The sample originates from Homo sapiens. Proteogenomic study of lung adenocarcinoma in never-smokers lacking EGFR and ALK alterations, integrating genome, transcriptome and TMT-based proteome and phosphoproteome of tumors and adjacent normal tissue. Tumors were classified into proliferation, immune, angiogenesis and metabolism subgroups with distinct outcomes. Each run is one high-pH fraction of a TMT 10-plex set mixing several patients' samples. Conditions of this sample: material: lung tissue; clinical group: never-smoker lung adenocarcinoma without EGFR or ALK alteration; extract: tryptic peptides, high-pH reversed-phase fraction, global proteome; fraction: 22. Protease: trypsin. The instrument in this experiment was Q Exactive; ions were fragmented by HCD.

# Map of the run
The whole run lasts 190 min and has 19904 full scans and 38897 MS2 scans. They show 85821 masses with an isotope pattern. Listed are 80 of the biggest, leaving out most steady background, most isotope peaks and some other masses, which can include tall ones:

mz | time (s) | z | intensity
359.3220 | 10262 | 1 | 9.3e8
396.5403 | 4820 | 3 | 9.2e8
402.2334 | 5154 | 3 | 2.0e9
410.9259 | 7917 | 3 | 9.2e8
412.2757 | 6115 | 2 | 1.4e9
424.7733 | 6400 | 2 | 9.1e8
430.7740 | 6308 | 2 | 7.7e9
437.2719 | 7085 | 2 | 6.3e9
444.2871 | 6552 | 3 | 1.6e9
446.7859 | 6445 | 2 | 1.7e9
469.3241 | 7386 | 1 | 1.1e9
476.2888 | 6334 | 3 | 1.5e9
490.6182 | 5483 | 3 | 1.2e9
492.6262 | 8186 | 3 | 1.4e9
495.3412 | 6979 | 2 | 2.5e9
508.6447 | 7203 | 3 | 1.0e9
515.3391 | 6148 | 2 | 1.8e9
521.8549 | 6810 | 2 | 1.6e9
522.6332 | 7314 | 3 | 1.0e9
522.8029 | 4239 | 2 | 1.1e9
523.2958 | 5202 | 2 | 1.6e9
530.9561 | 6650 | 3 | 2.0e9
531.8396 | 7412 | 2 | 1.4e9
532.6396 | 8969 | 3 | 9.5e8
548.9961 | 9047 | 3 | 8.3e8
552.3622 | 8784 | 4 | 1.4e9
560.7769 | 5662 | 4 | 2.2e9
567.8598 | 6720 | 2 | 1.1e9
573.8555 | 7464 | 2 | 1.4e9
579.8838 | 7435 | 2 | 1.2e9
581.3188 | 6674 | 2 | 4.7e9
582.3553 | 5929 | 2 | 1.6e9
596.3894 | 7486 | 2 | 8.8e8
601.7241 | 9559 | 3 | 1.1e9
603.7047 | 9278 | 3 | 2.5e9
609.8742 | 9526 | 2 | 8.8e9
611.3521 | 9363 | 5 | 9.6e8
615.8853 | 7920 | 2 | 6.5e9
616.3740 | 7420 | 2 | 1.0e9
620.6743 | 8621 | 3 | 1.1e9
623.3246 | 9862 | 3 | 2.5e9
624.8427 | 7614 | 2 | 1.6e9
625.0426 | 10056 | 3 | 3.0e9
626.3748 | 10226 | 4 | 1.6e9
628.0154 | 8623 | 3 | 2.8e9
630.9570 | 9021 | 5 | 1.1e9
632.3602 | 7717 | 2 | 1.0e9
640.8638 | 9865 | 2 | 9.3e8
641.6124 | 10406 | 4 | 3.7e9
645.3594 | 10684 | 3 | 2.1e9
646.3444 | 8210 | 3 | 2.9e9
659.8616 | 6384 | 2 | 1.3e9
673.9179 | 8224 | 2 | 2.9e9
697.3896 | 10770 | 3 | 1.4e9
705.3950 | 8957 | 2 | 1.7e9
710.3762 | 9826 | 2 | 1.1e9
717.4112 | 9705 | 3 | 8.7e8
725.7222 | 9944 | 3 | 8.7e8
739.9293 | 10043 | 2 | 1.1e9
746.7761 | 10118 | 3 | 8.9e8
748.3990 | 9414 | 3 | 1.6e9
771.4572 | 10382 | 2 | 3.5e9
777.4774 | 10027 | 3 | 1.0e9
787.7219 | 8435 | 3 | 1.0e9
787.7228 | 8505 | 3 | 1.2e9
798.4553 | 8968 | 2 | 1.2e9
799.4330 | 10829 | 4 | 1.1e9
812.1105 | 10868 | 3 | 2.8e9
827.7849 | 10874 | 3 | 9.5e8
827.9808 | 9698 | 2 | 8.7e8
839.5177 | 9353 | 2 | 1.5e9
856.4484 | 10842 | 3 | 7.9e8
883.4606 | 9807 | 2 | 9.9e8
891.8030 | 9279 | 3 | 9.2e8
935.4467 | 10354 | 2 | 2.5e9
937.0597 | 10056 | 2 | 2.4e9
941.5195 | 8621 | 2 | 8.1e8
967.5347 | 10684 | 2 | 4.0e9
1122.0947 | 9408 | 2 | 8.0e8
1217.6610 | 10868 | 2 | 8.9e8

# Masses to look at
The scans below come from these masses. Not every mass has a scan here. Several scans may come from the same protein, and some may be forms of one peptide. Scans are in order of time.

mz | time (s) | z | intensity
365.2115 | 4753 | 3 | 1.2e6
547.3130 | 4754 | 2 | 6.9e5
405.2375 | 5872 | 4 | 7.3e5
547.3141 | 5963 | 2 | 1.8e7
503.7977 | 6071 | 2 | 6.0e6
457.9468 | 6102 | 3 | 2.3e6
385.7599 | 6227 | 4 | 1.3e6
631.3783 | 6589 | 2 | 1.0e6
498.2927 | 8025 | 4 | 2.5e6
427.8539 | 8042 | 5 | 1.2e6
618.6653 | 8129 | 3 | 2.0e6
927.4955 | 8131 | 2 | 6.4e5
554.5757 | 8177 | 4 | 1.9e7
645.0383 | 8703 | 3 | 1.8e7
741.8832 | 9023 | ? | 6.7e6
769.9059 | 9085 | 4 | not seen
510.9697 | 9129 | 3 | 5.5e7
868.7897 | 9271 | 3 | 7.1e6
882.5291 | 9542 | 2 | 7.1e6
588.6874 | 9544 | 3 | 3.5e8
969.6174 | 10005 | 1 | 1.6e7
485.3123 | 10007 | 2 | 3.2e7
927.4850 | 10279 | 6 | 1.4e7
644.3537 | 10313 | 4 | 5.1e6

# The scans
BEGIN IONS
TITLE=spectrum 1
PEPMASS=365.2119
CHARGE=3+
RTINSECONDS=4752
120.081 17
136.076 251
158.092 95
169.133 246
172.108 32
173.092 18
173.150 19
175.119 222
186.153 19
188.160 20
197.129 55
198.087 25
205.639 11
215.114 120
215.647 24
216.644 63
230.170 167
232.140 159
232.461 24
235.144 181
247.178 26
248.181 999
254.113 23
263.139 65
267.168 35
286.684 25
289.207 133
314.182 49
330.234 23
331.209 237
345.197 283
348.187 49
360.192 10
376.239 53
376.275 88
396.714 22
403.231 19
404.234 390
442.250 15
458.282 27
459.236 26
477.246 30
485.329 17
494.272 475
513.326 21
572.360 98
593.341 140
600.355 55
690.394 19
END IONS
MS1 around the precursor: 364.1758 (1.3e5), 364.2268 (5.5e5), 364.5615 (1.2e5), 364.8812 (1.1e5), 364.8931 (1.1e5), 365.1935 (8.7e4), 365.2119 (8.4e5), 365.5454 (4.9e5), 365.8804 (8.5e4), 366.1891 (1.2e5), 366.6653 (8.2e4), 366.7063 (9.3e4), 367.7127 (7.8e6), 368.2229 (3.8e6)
Annotated peaks: y1 = 175.119, y2 = 232.140, y3 = 331.209, y4 = 494.272, y5 = 593.341, y6 = 690.394, b2 = 404.234, b4 = 600.355, y1-NH3 = 158.092, y2-NH3 = 215.114, y3-NH3 = 314.182, y4-NH3 = 477.246, a1 = 289.207, a2 = 376.239, a4 = 572.360, int PV-CO = 169.133, int PV = 197.129, int VY-CO = 235.144, int VY = 263.139, int PVY = 360.192, immonium Y = 136.076, tag ion = 230.170
Proposed sequence: [TMT6plex]-SSPVYVGR
Probability correct: 0.99
Other candidates: none close
From: Protein-glutamine gamma-glutamyltransferase 2 (TGM2, P21980)

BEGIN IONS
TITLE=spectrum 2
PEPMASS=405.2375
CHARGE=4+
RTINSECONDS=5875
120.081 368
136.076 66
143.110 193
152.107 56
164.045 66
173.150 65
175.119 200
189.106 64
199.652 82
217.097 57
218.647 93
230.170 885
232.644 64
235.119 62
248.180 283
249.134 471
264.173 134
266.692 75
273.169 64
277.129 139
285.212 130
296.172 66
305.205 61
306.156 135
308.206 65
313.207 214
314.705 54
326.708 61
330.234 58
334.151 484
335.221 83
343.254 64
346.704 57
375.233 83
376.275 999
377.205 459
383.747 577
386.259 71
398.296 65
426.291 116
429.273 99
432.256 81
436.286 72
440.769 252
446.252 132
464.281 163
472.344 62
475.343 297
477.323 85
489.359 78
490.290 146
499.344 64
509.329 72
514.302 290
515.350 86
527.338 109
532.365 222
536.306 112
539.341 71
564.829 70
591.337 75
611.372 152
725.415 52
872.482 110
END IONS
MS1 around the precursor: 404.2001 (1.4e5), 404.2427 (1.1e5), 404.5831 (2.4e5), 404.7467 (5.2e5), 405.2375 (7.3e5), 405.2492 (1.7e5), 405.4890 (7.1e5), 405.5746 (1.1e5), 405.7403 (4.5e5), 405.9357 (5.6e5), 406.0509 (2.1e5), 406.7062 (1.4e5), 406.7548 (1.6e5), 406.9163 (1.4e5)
Annotated peaks: y1 = 175.119, y2(2+) = 266.692, y3(2+) = 335.221, y4(2+) = 383.747, y5(2+) = 440.769, y6(2+) = 514.302, y7(2+) = 564.829, b1 = 377.205, b2 = 490.290, b3 = 591.337, y2-NH3 = 515.350, y3-NH3(2+) = 326.708, y4-NH3(2+) = 375.233, y5-NH3(2+) = 432.256, b2-CH4SO = 426.291, b3-CH4SO = 527.338, immonium F = 120.081, tag ion = 230.170
Proposed sequence: [TMT6plex]-M[Oxidation]LTFNPHK[TMT6plex]R
Probability correct: 0.99
Other candidates: none close
From: Mitogen-activated protein kinase 1 (MAPK1, P28482) (or a close relative)

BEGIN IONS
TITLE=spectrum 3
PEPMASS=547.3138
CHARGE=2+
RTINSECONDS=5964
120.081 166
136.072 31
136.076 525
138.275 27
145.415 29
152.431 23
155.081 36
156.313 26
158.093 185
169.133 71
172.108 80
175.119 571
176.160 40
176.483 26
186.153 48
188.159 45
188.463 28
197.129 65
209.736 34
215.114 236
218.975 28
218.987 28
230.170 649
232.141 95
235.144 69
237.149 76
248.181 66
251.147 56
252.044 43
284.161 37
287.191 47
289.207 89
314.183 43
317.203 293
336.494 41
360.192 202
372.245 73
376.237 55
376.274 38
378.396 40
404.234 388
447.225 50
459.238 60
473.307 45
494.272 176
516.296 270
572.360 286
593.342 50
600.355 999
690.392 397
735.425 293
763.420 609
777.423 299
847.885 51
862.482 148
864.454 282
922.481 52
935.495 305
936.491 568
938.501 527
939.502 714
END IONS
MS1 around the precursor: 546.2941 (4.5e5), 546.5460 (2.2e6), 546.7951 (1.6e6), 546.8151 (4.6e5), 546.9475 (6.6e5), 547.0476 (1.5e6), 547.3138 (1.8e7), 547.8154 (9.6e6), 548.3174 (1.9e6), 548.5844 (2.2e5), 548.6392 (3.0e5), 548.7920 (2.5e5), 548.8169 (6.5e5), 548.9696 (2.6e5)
The same neutral mass as scan 1, at another charge, but 20 min later. Shared peaks include that scan's b2, b4, y1, y2, y4, y5 and y6.
Annotated peaks: y1 = 175.119, y2 = 232.141, y4 = 494.272, y5 = 593.342, y6 = 690.392, y7 = 777.423, b1 = 317.203, b2 = 404.234, b4 = 600.355, b5 = 763.420, b6 = 862.482, y1-NH3 = 158.093, y2-NH3 = 215.114, y3-NH3 = 314.183, a1 = 289.207, a2 = 376.237, a4 = 572.360, a5 = 735.425, int PV-CO = 169.133, int PV = 197.129, int SPV = 284.161, int PVY = 360.192, int SPVY = 447.225, immonium Y = 136.076, tag ion = 230.170
Proposed sequence: [TMT6plex]-SSPVYVGR
Probability correct: 0.99
Other candidates: none close
From: Protein-glutamine gamma-glutamyltransferase 2 (TGM2, P21980)

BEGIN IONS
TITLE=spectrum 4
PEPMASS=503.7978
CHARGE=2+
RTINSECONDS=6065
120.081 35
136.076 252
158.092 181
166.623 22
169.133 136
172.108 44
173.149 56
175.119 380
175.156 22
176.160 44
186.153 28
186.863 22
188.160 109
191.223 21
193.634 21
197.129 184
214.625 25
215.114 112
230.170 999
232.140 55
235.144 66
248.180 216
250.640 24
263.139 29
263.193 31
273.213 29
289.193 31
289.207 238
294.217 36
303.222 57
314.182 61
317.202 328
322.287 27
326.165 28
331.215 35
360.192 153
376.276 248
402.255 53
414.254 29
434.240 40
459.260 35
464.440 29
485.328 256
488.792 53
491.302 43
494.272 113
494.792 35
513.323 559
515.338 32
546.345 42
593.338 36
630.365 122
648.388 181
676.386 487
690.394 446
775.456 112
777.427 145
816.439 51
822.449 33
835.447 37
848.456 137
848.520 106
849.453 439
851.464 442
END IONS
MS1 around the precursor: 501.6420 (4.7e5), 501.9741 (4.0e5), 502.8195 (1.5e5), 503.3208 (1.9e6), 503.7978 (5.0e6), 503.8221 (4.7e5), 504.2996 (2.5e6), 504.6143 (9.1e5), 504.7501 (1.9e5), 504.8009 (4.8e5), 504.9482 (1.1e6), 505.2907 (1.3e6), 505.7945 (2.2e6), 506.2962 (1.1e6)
Relative to scan 3, this peptide measures about 87.03 Da lighter. The peaks in common include that scan's b1, y1, y2, y4, y5 and y6. Shifted by that mass: scan 3's b4 to 513.323 (b3 here), b5 to 676.386 (b4 here), b6 to 775.456 (b5 here).
Annotated peaks: y1 = 175.119, y2 = 232.140, y4 = 494.272, y5 = 593.338, y6 = 690.394, b1 = 317.202, b2 = 414.254, b3 = 513.323, b4 = 676.386, b5 = 775.456, y1-NH3 = 158.092, y2-NH3 = 215.114, y3-NH3 = 314.182, a1 = 289.207, a3 = 485.328, a4 = 648.388, precursor-H2O(2+) = 494.792, int PV-CO = 169.133, int PV = 197.129, int VY-CO = 235.144, int VY = 263.139, int PVY = 360.192, int PVYV = 459.260, immonium Y = 136.076, tag ion = 230.170
Proposed sequence: [TMT6plex]-SPVYVGR
Probability correct: 0.99
Other candidates: none close
From: Protein-glutamine gamma-glutamyltransferase 2 (TGM2, P21980)

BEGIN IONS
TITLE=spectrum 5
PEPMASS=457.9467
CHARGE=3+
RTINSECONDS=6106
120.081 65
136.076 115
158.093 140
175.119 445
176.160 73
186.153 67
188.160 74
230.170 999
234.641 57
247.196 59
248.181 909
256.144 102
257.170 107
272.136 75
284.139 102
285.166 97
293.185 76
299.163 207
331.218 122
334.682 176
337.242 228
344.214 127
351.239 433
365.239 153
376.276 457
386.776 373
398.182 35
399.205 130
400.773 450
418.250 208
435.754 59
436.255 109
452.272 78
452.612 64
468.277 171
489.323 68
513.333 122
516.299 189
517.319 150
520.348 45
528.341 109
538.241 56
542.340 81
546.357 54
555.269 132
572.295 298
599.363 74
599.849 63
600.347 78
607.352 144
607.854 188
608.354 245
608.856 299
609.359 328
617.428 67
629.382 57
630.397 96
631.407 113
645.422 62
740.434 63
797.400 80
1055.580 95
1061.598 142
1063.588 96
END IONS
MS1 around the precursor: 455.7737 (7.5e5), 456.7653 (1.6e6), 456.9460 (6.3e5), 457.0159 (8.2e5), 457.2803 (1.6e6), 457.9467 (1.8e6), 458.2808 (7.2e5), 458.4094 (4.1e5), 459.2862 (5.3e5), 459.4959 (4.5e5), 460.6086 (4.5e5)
Annotated peaks: y1 = 175.119, y4 = 572.295, b1 = 344.214, b2(2+) = 351.239, b3(2+) = 400.773, b5(2+) = 542.340, b6(2+) = 599.363, y1-NH3 = 158.093, y2-NH3 = 272.136, y4-NH3 = 555.269, precursor-NH3(3+) = 452.272, int PWN = 398.182, tag ion = 230.170
Proposed sequence: [TMT6plex]-NK[TMT6plex]VPWNR
Probability correct: 0.95
Other candidates: none close
From: Mitogen-activated protein kinase 1 (MAPK1, P28482)

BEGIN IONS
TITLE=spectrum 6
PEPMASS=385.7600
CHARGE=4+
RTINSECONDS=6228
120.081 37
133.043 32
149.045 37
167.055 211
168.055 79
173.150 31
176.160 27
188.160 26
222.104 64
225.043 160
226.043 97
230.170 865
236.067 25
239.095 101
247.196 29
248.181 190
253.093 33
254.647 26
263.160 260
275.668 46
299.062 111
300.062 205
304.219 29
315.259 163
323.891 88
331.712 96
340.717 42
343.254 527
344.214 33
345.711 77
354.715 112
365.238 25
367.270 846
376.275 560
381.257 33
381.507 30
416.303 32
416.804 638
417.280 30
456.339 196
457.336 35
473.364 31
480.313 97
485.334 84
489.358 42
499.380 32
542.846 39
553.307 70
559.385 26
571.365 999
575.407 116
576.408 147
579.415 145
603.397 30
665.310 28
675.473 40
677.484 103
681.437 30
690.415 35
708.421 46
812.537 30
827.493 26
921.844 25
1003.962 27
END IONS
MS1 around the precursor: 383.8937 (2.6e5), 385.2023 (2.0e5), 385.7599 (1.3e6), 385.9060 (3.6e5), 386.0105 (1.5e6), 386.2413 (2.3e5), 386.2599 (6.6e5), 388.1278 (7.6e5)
Annotated peaks: y1 = 376.275, y2(2+) = 367.270, y3(2+) = 416.804, y4(2+) = 485.334, y4(3+) = 323.891, y5(2+) = 542.846, b1 = 343.254, b2 = 456.339, b3 = 571.365, b4 = 708.421, b4(2+) = 354.715, b4-H2O = 690.415, b4-H2O(2+) = 345.711, a1 = 315.259, precursor-H2O(4+) = 381.257, precursor-NH3(4+) = 381.507, int DH = 253.093, int VK[TMT6plex] = 457.336, tag ion = 230.170
Proposed sequence: [TMT6plex]-LIDHVK[TMT6plex]K[TMT6plex]
Probability correct: 0.99
Other candidates: none close
From: ATP-dependent RNA helicase DDX42 (DDX42, Q86XP3)

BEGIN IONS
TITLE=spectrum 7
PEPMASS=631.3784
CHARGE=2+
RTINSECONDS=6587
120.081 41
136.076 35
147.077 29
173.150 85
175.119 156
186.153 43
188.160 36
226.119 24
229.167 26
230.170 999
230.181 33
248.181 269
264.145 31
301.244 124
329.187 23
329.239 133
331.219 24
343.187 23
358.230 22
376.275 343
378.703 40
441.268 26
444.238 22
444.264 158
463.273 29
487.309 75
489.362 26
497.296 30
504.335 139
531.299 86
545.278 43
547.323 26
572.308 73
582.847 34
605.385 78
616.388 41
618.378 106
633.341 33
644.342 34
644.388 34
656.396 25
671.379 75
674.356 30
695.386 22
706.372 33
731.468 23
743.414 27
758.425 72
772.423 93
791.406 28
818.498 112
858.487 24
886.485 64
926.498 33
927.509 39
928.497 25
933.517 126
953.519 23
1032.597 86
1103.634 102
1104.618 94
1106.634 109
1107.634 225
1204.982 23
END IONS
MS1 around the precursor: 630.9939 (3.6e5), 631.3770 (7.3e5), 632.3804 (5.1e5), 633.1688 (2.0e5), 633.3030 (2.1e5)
Annotated peaks: y1 = 376.275, y2 = 504.335, y3 = 618.378, y4 = 731.468, y5 = 818.498, y6 = 933.517, b1 = 329.239, b2 = 444.264, b3 = 531.299, b4 = 644.388, b5 = 758.425, b6 = 886.485, y2-NH3 = 487.309, a1 = 301.244, a4 = 616.388, a6 = 858.487, tag ion = 230.170
Proposed sequence: [TMT6plex]-VDSLNQK[TMT6plex]
Probability correct: 0.99
Other candidates: none close
From: Lysosomal protective protein (CTSA, P10619)

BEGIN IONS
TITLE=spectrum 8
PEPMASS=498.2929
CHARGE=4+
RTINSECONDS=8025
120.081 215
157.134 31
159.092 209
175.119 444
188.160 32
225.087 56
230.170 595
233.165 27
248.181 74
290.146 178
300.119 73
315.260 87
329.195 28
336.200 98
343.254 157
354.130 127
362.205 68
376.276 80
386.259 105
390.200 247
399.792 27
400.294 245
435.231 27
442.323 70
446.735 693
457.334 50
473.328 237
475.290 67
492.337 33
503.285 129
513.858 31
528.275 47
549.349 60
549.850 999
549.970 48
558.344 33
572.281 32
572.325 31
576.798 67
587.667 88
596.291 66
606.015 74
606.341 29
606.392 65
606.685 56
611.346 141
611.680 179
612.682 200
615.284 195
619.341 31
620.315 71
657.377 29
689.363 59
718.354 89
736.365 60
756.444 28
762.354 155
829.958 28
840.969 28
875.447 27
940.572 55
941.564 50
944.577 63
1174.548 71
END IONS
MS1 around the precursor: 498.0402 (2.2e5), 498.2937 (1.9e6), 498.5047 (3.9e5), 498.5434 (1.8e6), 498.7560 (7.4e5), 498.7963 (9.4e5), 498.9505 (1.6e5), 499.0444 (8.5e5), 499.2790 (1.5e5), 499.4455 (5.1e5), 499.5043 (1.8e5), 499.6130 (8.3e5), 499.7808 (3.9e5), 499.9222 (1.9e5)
Annotated peaks: y1 = 175.119, y2 = 290.146, y7(2+) = 446.735, y10(2+) = 596.291, y12(3+) = 549.970, b1 = 343.254, b2 = 442.323, b3(2+) = 400.294, b5(2+) = 492.337, b6(2+) = 549.850, b7(2+) = 606.392, b12(3+) = 606.015, y5-NH3 = 615.284, y6-NH3 = 762.354, y10-NH3 = 1174.548, a1 = 315.260, int PSD = 300.119, int VK[TMT6plex] = 457.334, int K[TMT6plex]PSD = 657.377, immonium F = 120.081, tag ion = 230.170
Proposed sequence: [TMT6plex]-IVK[TMT6plex]PSDIFGREDR
Probability correct: 0.99
Other candidates: none close
From: NADH dehydrogenase [ubiquinone] 1 alpha subcomplex subunit 9, mitochondrial (NDUFA9, Q16795)

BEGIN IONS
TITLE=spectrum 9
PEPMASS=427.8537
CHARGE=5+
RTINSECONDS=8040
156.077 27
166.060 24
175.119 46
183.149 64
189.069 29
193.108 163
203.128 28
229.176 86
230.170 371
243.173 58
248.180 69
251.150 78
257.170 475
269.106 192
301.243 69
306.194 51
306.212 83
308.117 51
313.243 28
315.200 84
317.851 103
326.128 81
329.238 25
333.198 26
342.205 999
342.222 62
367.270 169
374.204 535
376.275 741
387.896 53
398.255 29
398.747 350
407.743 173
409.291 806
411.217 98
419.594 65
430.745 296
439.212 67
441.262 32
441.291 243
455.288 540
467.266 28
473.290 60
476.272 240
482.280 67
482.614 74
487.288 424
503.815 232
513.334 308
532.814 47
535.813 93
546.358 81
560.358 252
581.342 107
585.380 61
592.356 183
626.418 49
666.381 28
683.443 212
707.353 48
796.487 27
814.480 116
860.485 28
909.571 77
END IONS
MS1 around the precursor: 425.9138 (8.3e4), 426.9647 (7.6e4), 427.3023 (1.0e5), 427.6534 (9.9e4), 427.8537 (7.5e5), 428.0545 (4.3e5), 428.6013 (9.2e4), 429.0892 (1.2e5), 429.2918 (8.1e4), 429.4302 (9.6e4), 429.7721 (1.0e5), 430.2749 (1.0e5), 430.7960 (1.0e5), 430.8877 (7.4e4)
Annotated peaks: y1 = 376.275, y2 = 513.334, y2(2+) = 257.170, y3 = 626.418, y4 = 683.443, y4(2+) = 342.222, y5 = 814.480, y5(2+) = 407.743, y6(2+) = 476.272, y6(3+) = 317.851, y7(2+) = 532.814, y8(2+) = 581.342, y8(3+) = 387.896, b1 = 329.238, b2(2+) = 243.173, b4(2+) = 374.204, b5 = 860.485, b5(2+) = 430.745, b6(2+) = 487.288, b7(2+) = 535.813, b8(2+) = 592.356, b5-CH4SO = 796.487, b6-CH4SO = 909.571, a1 = 301.243, int MG = 189.069, int LH = 251.150, int HM = 269.106, int HMG = 326.128, int LHMG = 439.212, tag ion = 230.170
Proposed sequence: [TMT6plex]-VRM[Oxidation]DLLPLHMGLHK[TMT6plex] picked at isotope +1
Probability correct: 0.99
Other candidates: none close
From: Protein-glutamine gamma-glutamyltransferase 2 (TGM2, P21980)

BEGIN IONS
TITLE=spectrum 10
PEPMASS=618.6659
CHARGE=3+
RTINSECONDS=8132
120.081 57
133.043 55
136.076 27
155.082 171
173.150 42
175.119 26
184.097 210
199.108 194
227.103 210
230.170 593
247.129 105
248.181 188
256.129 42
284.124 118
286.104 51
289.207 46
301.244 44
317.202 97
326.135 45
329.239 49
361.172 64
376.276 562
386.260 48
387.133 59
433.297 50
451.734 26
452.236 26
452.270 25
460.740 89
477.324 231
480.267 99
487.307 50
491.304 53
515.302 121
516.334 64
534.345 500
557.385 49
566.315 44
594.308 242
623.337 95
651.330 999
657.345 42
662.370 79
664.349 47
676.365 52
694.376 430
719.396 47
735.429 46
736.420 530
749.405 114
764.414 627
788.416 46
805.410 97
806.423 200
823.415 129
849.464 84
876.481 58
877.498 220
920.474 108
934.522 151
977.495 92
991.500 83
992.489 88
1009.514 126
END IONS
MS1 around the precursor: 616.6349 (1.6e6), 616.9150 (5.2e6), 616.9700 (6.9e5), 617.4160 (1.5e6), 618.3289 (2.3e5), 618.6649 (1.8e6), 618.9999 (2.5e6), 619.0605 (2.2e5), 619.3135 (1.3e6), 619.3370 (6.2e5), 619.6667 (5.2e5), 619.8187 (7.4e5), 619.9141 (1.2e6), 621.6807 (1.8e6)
Annotated peaks: y1 = 376.276, y2 = 477.324, y3 = 534.345, y4 = 694.376, y5 = 823.415, y6 = 920.474, y6(2+) = 460.740, y7 = 977.495, b1 = 317.202, b2 = 480.267, b3 = 594.308, b4 = 651.330, b5 = 764.414, b6 = 877.498, b7 = 934.522, y3-H2O = 516.334, y4-H2O = 676.365, y5-H2O = 805.410, y6-H2O(2+) = 451.734, a1 = 289.207, a2 = 452.270, a3 = 566.315, a4 = 623.337, a5 = 736.420, int GP = 155.082, int PE-CO = 199.108, int PE = 227.103, int GPE = 284.124, int PEC[Carbamidomethyl] = 387.133, immonium C(cam) = 133.043, immonium Y = 136.076, tag ion = 230.170, y6-H2O(2+) iso1 = 452.236
Proposed sequence: [TMT6plex]-SYNGILGPEC[Carbamidomethyl]GTK[TMT6plex]
Probability correct: 0.99
Other candidates: none close
From: Protein-glutamine gamma-glutamyltransferase 2 (TGM2, P21980)

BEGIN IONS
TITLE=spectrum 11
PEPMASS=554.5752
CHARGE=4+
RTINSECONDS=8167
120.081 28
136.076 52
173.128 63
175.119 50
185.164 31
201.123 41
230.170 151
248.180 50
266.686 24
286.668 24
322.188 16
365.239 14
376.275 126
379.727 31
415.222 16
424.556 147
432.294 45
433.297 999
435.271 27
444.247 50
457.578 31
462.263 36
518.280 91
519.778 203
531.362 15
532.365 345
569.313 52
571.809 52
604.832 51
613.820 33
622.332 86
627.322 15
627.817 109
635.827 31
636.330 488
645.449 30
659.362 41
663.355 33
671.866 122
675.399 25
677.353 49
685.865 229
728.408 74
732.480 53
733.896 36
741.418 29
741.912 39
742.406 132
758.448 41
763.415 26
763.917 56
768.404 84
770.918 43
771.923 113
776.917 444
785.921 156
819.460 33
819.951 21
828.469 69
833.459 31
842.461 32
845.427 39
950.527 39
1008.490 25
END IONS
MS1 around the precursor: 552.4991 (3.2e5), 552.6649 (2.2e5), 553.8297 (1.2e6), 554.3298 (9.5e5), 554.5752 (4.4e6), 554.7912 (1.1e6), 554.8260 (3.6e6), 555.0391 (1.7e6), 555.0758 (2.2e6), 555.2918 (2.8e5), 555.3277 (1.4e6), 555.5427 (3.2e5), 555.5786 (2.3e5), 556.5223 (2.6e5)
Annotated peaks: y1 = 376.275, y2 = 433.297, y3 = 532.365, y3(2+) = 266.686, y4 = 645.449, y5 = 732.480, b4 = 758.448, b4(2+) = 379.727, b5(2+) = 444.247, b8(2+) = 571.809, b9(2+) = 636.330, b9(3+) = 424.556, b10(2+) = 685.865, b10(3+) = 457.578, b11(2+) = 742.406, b12(2+) = 785.921, b13(2+) = 842.461, b4-NH3 = 741.418, b9-H2O(2+) = 627.322, b9-NH3(2+) = 627.817, b10-NH3(2+) = 677.353, b11-NH3(2+) = 733.896, b12-H2O(2+) = 776.917, b13-H2O(2+) = 833.459, int LS-CO = 173.128, int LS = 201.123, tag ion = 230.170
Proposed sequence: [TMT6plex]-TRRDEPTGEVLSLVGK[TMT6plex]
Probability correct: 0.99
Other candidates: none close
From: U5 small nuclear ribonucleoprotein 200 kDa helicase (SNRNP200, O75643)

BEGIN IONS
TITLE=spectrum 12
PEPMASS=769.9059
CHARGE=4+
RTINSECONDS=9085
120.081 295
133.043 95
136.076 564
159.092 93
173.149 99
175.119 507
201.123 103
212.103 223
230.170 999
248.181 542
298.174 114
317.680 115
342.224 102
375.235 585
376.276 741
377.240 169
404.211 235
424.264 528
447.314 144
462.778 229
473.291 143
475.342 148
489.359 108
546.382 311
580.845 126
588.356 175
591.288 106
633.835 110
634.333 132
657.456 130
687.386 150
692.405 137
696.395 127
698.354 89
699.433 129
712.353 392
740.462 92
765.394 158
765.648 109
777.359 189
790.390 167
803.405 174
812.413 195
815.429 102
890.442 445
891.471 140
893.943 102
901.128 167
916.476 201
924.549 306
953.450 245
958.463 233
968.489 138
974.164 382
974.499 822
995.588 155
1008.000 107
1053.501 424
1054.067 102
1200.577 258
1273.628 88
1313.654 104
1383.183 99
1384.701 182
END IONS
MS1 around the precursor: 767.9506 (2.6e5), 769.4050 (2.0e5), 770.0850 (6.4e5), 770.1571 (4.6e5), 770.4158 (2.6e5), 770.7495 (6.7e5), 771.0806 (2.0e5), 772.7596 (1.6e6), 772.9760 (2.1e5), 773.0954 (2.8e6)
Annotated peaks: y1 = 175.119, y3 = 375.235, y5(2+) = 424.264, y8(2+) = 580.845, y13(2+) = 891.471, b1 = 377.240, b4(2+) = 404.211, b7(2+) = 591.288, b9(2+) = 712.353, b11(2+) = 812.413, b12(2+) = 893.943, b13(2+) = 958.463, b14(2+) = 1008.000, b18(3+) = 901.128, b4-NH3 = 790.390, b5-NH3 = 953.450, b11-H2O(2+) = 803.405, precursor-NH3(4+) = 765.394, int VDK[TMT6plex]D = 687.386, immonium F = 120.081, immonium C(cam) = 133.043, immonium Y = 136.076, tag ion = 230.170, precursor-NH3(4+) iso1 = 765.648
Proposed sequence: [TMT6plex]-FC[Carbamidomethyl]NRYPNIELSYEVVDK[TMT6plex]DSIR picked at isotope +1
Probability correct: 0.99
Other candidates: none close
From: U5 small nuclear ribonucleoprotein 200 kDa helicase (SNRNP200, O75643)

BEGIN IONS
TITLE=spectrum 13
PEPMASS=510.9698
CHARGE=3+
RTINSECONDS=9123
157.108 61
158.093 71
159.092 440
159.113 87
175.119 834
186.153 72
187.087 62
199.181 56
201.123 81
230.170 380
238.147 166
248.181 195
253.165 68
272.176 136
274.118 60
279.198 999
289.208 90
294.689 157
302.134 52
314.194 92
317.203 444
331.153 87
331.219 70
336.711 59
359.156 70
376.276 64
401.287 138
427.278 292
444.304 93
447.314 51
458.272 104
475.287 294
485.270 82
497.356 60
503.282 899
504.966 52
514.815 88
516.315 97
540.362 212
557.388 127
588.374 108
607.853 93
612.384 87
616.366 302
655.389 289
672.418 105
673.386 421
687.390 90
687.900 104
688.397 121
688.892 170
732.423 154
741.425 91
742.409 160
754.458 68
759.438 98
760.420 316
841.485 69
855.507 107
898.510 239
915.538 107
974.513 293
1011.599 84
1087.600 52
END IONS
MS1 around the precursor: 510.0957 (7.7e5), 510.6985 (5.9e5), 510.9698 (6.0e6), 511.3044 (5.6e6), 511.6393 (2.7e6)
Annotated peaks: y1 = 175.119, y2 = 331.219, y3 = 444.304, y4 = 557.388, y4(2+) = 279.198, y5 = 672.418, y5(2+) = 336.711, y8 = 915.538, y8(2+) = 458.272, y9(2+) = 514.815, y10(2+) = 607.853, b1 = 317.203, b2 = 503.282, b3 = 616.366, b4 = 673.386, b5 = 760.420, b7 = 974.513, b8 = 1087.600, y1-H2O = 157.108, y1-NH3 = 158.093, y2-NH3 = 314.194, y3-NH3 = 427.278, y4-NH3 = 540.362, y6-NH3 = 754.458, y8-NH3 = 898.510, y9-NH3 = 1011.599, b2-H2O = 485.270, b5-H2O = 742.409, b6-H2O = 841.485, a1 = 289.208, a2 = 475.287, a3 = 588.374, a5 = 732.423, precursor-H2O(3+) = 504.966, int SVD = 302.134, int GSVD = 359.156, immonium W = 159.092, tag ion = 230.170
Proposed sequence: [TMT6plex]-SWIGSVDILRR
Probability correct: 0.99
Other candidates: none close
From: Protein-glutamine gamma-glutamyltransferase 2 (TGM2, P21980)

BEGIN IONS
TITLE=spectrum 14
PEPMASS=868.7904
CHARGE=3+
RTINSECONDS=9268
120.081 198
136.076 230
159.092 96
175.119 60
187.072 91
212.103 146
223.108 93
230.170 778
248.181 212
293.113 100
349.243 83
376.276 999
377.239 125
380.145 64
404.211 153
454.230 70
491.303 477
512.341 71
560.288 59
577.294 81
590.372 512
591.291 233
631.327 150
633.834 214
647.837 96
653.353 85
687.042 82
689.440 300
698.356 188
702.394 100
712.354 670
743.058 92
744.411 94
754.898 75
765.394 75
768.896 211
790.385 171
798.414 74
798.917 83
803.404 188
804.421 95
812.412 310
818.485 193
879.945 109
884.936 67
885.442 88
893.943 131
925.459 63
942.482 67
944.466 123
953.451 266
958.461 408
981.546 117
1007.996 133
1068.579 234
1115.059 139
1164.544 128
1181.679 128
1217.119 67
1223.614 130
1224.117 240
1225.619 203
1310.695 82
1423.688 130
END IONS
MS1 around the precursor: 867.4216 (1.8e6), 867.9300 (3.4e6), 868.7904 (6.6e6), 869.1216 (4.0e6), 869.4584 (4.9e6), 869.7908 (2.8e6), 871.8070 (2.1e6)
Annotated peaks: y1 = 376.276, y2 = 491.303, y3 = 590.372, y4 = 689.440, y5 = 818.485, y6 = 981.546, y7 = 1068.579, y9 = 1310.695, b1 = 377.239, b4(2+) = 404.211, b7(2+) = 591.291, b8(2+) = 647.837, b9 = 1423.688, b9(2+) = 712.354, b10(2+) = 768.896, b11(2+) = 812.412, b12(2+) = 893.943, b13(2+) = 958.461, b14(2+) = 1007.996, b4-NH3 = 790.385, b5-NH3 = 953.451, b7-NH3 = 1164.544, b11-H2O(2+) = 803.404, b12-H2O(2+) = 884.936, a1 = 349.243, int PN = 212.103, int YE = 293.113, int SYE = 380.145, int PNIE = 454.230, immonium F = 120.081, immonium Y = 136.076, tag ion = 230.170, b12-H2O(2+) iso1 = 885.442
Proposed sequence: [TMT6plex]-FC[Carbamidomethyl]NRYPNIELSYEVVDK[TMT6plex]
Probability correct: 0.99
Other candidates: none close
From: U5 small nuclear ribonucleoprotein 200 kDa helicase (SNRNP200, O75643)

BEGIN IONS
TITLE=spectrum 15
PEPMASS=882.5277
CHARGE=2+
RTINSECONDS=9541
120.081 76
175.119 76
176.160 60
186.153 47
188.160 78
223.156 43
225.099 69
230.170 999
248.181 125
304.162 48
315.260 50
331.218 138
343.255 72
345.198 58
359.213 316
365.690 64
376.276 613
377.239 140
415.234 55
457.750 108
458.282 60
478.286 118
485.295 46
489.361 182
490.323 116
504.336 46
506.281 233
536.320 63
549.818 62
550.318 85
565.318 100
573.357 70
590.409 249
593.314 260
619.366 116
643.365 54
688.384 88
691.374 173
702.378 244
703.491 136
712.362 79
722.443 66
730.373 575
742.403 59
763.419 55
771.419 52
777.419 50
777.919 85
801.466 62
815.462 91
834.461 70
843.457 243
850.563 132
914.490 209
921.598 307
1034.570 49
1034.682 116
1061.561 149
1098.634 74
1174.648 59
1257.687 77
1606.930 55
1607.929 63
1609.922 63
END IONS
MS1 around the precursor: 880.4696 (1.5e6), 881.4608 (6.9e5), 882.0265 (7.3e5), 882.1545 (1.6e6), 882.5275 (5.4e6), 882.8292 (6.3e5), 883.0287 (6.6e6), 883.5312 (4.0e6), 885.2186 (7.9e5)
Annotated peaks: y1 = 376.276, y2 = 489.361, y3 = 590.409, y4 = 703.491, y5 = 850.563, y6 = 921.598, y7 = 1034.682, b1 = 359.213, b2 = 506.281, b3 = 593.314, b4 = 730.373, b5 = 843.457, b6 = 914.490, b6(2+) = 457.750, b7 = 1061.561, b8 = 1174.648, b4-H2O = 712.362, b9-H2O = 1257.687, a1 = 331.218, a2 = 478.286, a3 = 565.318, a4 = 702.378, a5 = 815.462, int SH = 225.099, immonium F = 120.081, tag ion = 230.170
Proposed sequence: [TMT6plex]-EFSHIAFLTIK[TMT6plex]
Probability correct: 0.99
Other candidates: none close
From: Lysosomal protective protein (CTSA, P10619)

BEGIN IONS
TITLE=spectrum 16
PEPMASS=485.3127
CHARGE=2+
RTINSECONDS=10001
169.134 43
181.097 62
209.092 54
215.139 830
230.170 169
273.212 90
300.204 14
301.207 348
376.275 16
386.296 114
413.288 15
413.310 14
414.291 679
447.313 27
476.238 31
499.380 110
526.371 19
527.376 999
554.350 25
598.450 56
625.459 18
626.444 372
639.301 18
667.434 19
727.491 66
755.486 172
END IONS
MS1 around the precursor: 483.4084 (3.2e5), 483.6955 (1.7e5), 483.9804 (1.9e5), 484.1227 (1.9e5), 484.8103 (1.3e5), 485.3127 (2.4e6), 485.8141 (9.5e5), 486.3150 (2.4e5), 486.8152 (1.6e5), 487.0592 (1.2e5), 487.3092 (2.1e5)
Annotated peaks: y2 = 215.139, b1 = 301.207, b2 = 414.291, b3 = 527.376, b4 = 626.444, b5 = 755.486, a1 = 273.212, a2 = 386.296, a3 = 499.380, a4 = 598.450, a5 = 727.491, tag ion = 230.170
Proposed sequence: [TMT6plex]-ALLVEPV
Probability correct: 0.95
Other candidates: none close
From: Protein-glutamine gamma-glutamyltransferase 2 (TGM2, P21980)

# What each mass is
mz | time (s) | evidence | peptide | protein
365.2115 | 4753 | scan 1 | [TMT6plex]-SSPVYVGR | TGM2
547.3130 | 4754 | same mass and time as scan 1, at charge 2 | [TMT6plex]-SSPVYVGR | TGM2
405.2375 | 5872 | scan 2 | [TMT6plex]-M[Oxidation]LTFNPHK[TMT6plex]R | MAPK1 (or a close relative)
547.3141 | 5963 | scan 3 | [TMT6plex]-SSPVYVGR | TGM2
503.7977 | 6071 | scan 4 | [TMT6plex]-SPVYVGR | TGM2
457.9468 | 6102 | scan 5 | [TMT6plex]-NK[TMT6plex]VPWNR | MAPK1
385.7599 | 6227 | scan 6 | [TMT6plex]-LIDHVK[TMT6plex]K[TMT6plex] | DDX42
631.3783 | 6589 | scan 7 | [TMT6plex]-VDSLNQK[TMT6plex] | CTSA
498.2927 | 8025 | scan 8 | [TMT6plex]-IVK[TMT6plex]PSDIFGREDR | NDUFA9
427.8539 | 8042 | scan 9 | [TMT6plex]-VRM[Oxidation]DLLPLHMGLHK[TMT6plex] picked at isotope +1 | TGM2
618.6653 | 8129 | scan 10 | [TMT6plex]-SYNGILGPEC[Carbamidomethyl]GTK[TMT6plex] | TGM2
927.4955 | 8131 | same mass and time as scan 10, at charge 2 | [TMT6plex]-SYNGILGPEC[Carbamidomethyl]GTK[TMT6plex] | TGM2
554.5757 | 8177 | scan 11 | [TMT6plex]-TRRDEPTGEVLSLVGK[TMT6plex] | SNRNP200
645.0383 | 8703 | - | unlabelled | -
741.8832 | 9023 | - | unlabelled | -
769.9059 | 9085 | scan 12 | [TMT6plex]-FC[Carbamidomethyl]NRYPNIELSYEVVDK[TMT6plex]DSIR picked at isotope +1 | SNRNP200
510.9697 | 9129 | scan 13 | [TMT6plex]-SWIGSVDILRR | TGM2
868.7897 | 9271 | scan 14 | [TMT6plex]-FC[Carbamidomethyl]NRYPNIELSYEVVDK[TMT6plex] | SNRNP200
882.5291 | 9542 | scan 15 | [TMT6plex]-EFSHIAFLTIK[TMT6plex] | CTSA
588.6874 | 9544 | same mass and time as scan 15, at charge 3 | [TMT6plex]-EFSHIAFLTIK[TMT6plex] | CTSA
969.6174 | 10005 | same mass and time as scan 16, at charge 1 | [TMT6plex]-ALLVEPV | TGM2
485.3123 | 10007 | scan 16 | [TMT6plex]-ALLVEPV | TGM2
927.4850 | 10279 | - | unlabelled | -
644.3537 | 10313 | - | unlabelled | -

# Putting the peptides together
- Scans 1, 3, 4, 9, 10, 13 and 16: 6 peptides of Protein-glutamine gamma-glutamyltransferase 2 (TGM2, P21980). These scans cover residues 215-222, 253-263, 515-527, 565-571 and 650-663 of its 687 residues.
- Scans 2 and 5: 2 peptides of Mitogen-activated protein kinase 1 (MAPK1, P28482). These scans cover residues 271-277 and 293-301 of its 360 residues. 1 of the peptides could also come from a close relative.
- Scans 7 and 15: 2 peptides of Lysosomal protective protein (CTSA, P10619). These scans cover residues 412-418 and 443-453 of its 480 residues.
- Scans 11, 12 and 14: 3 peptides of U5 small nuclear ribonucleoprotein 200 kDa helicase (SNRNP200, O75643). These scans cover residues 31-46 and 2010-2030 of its 2136 residues.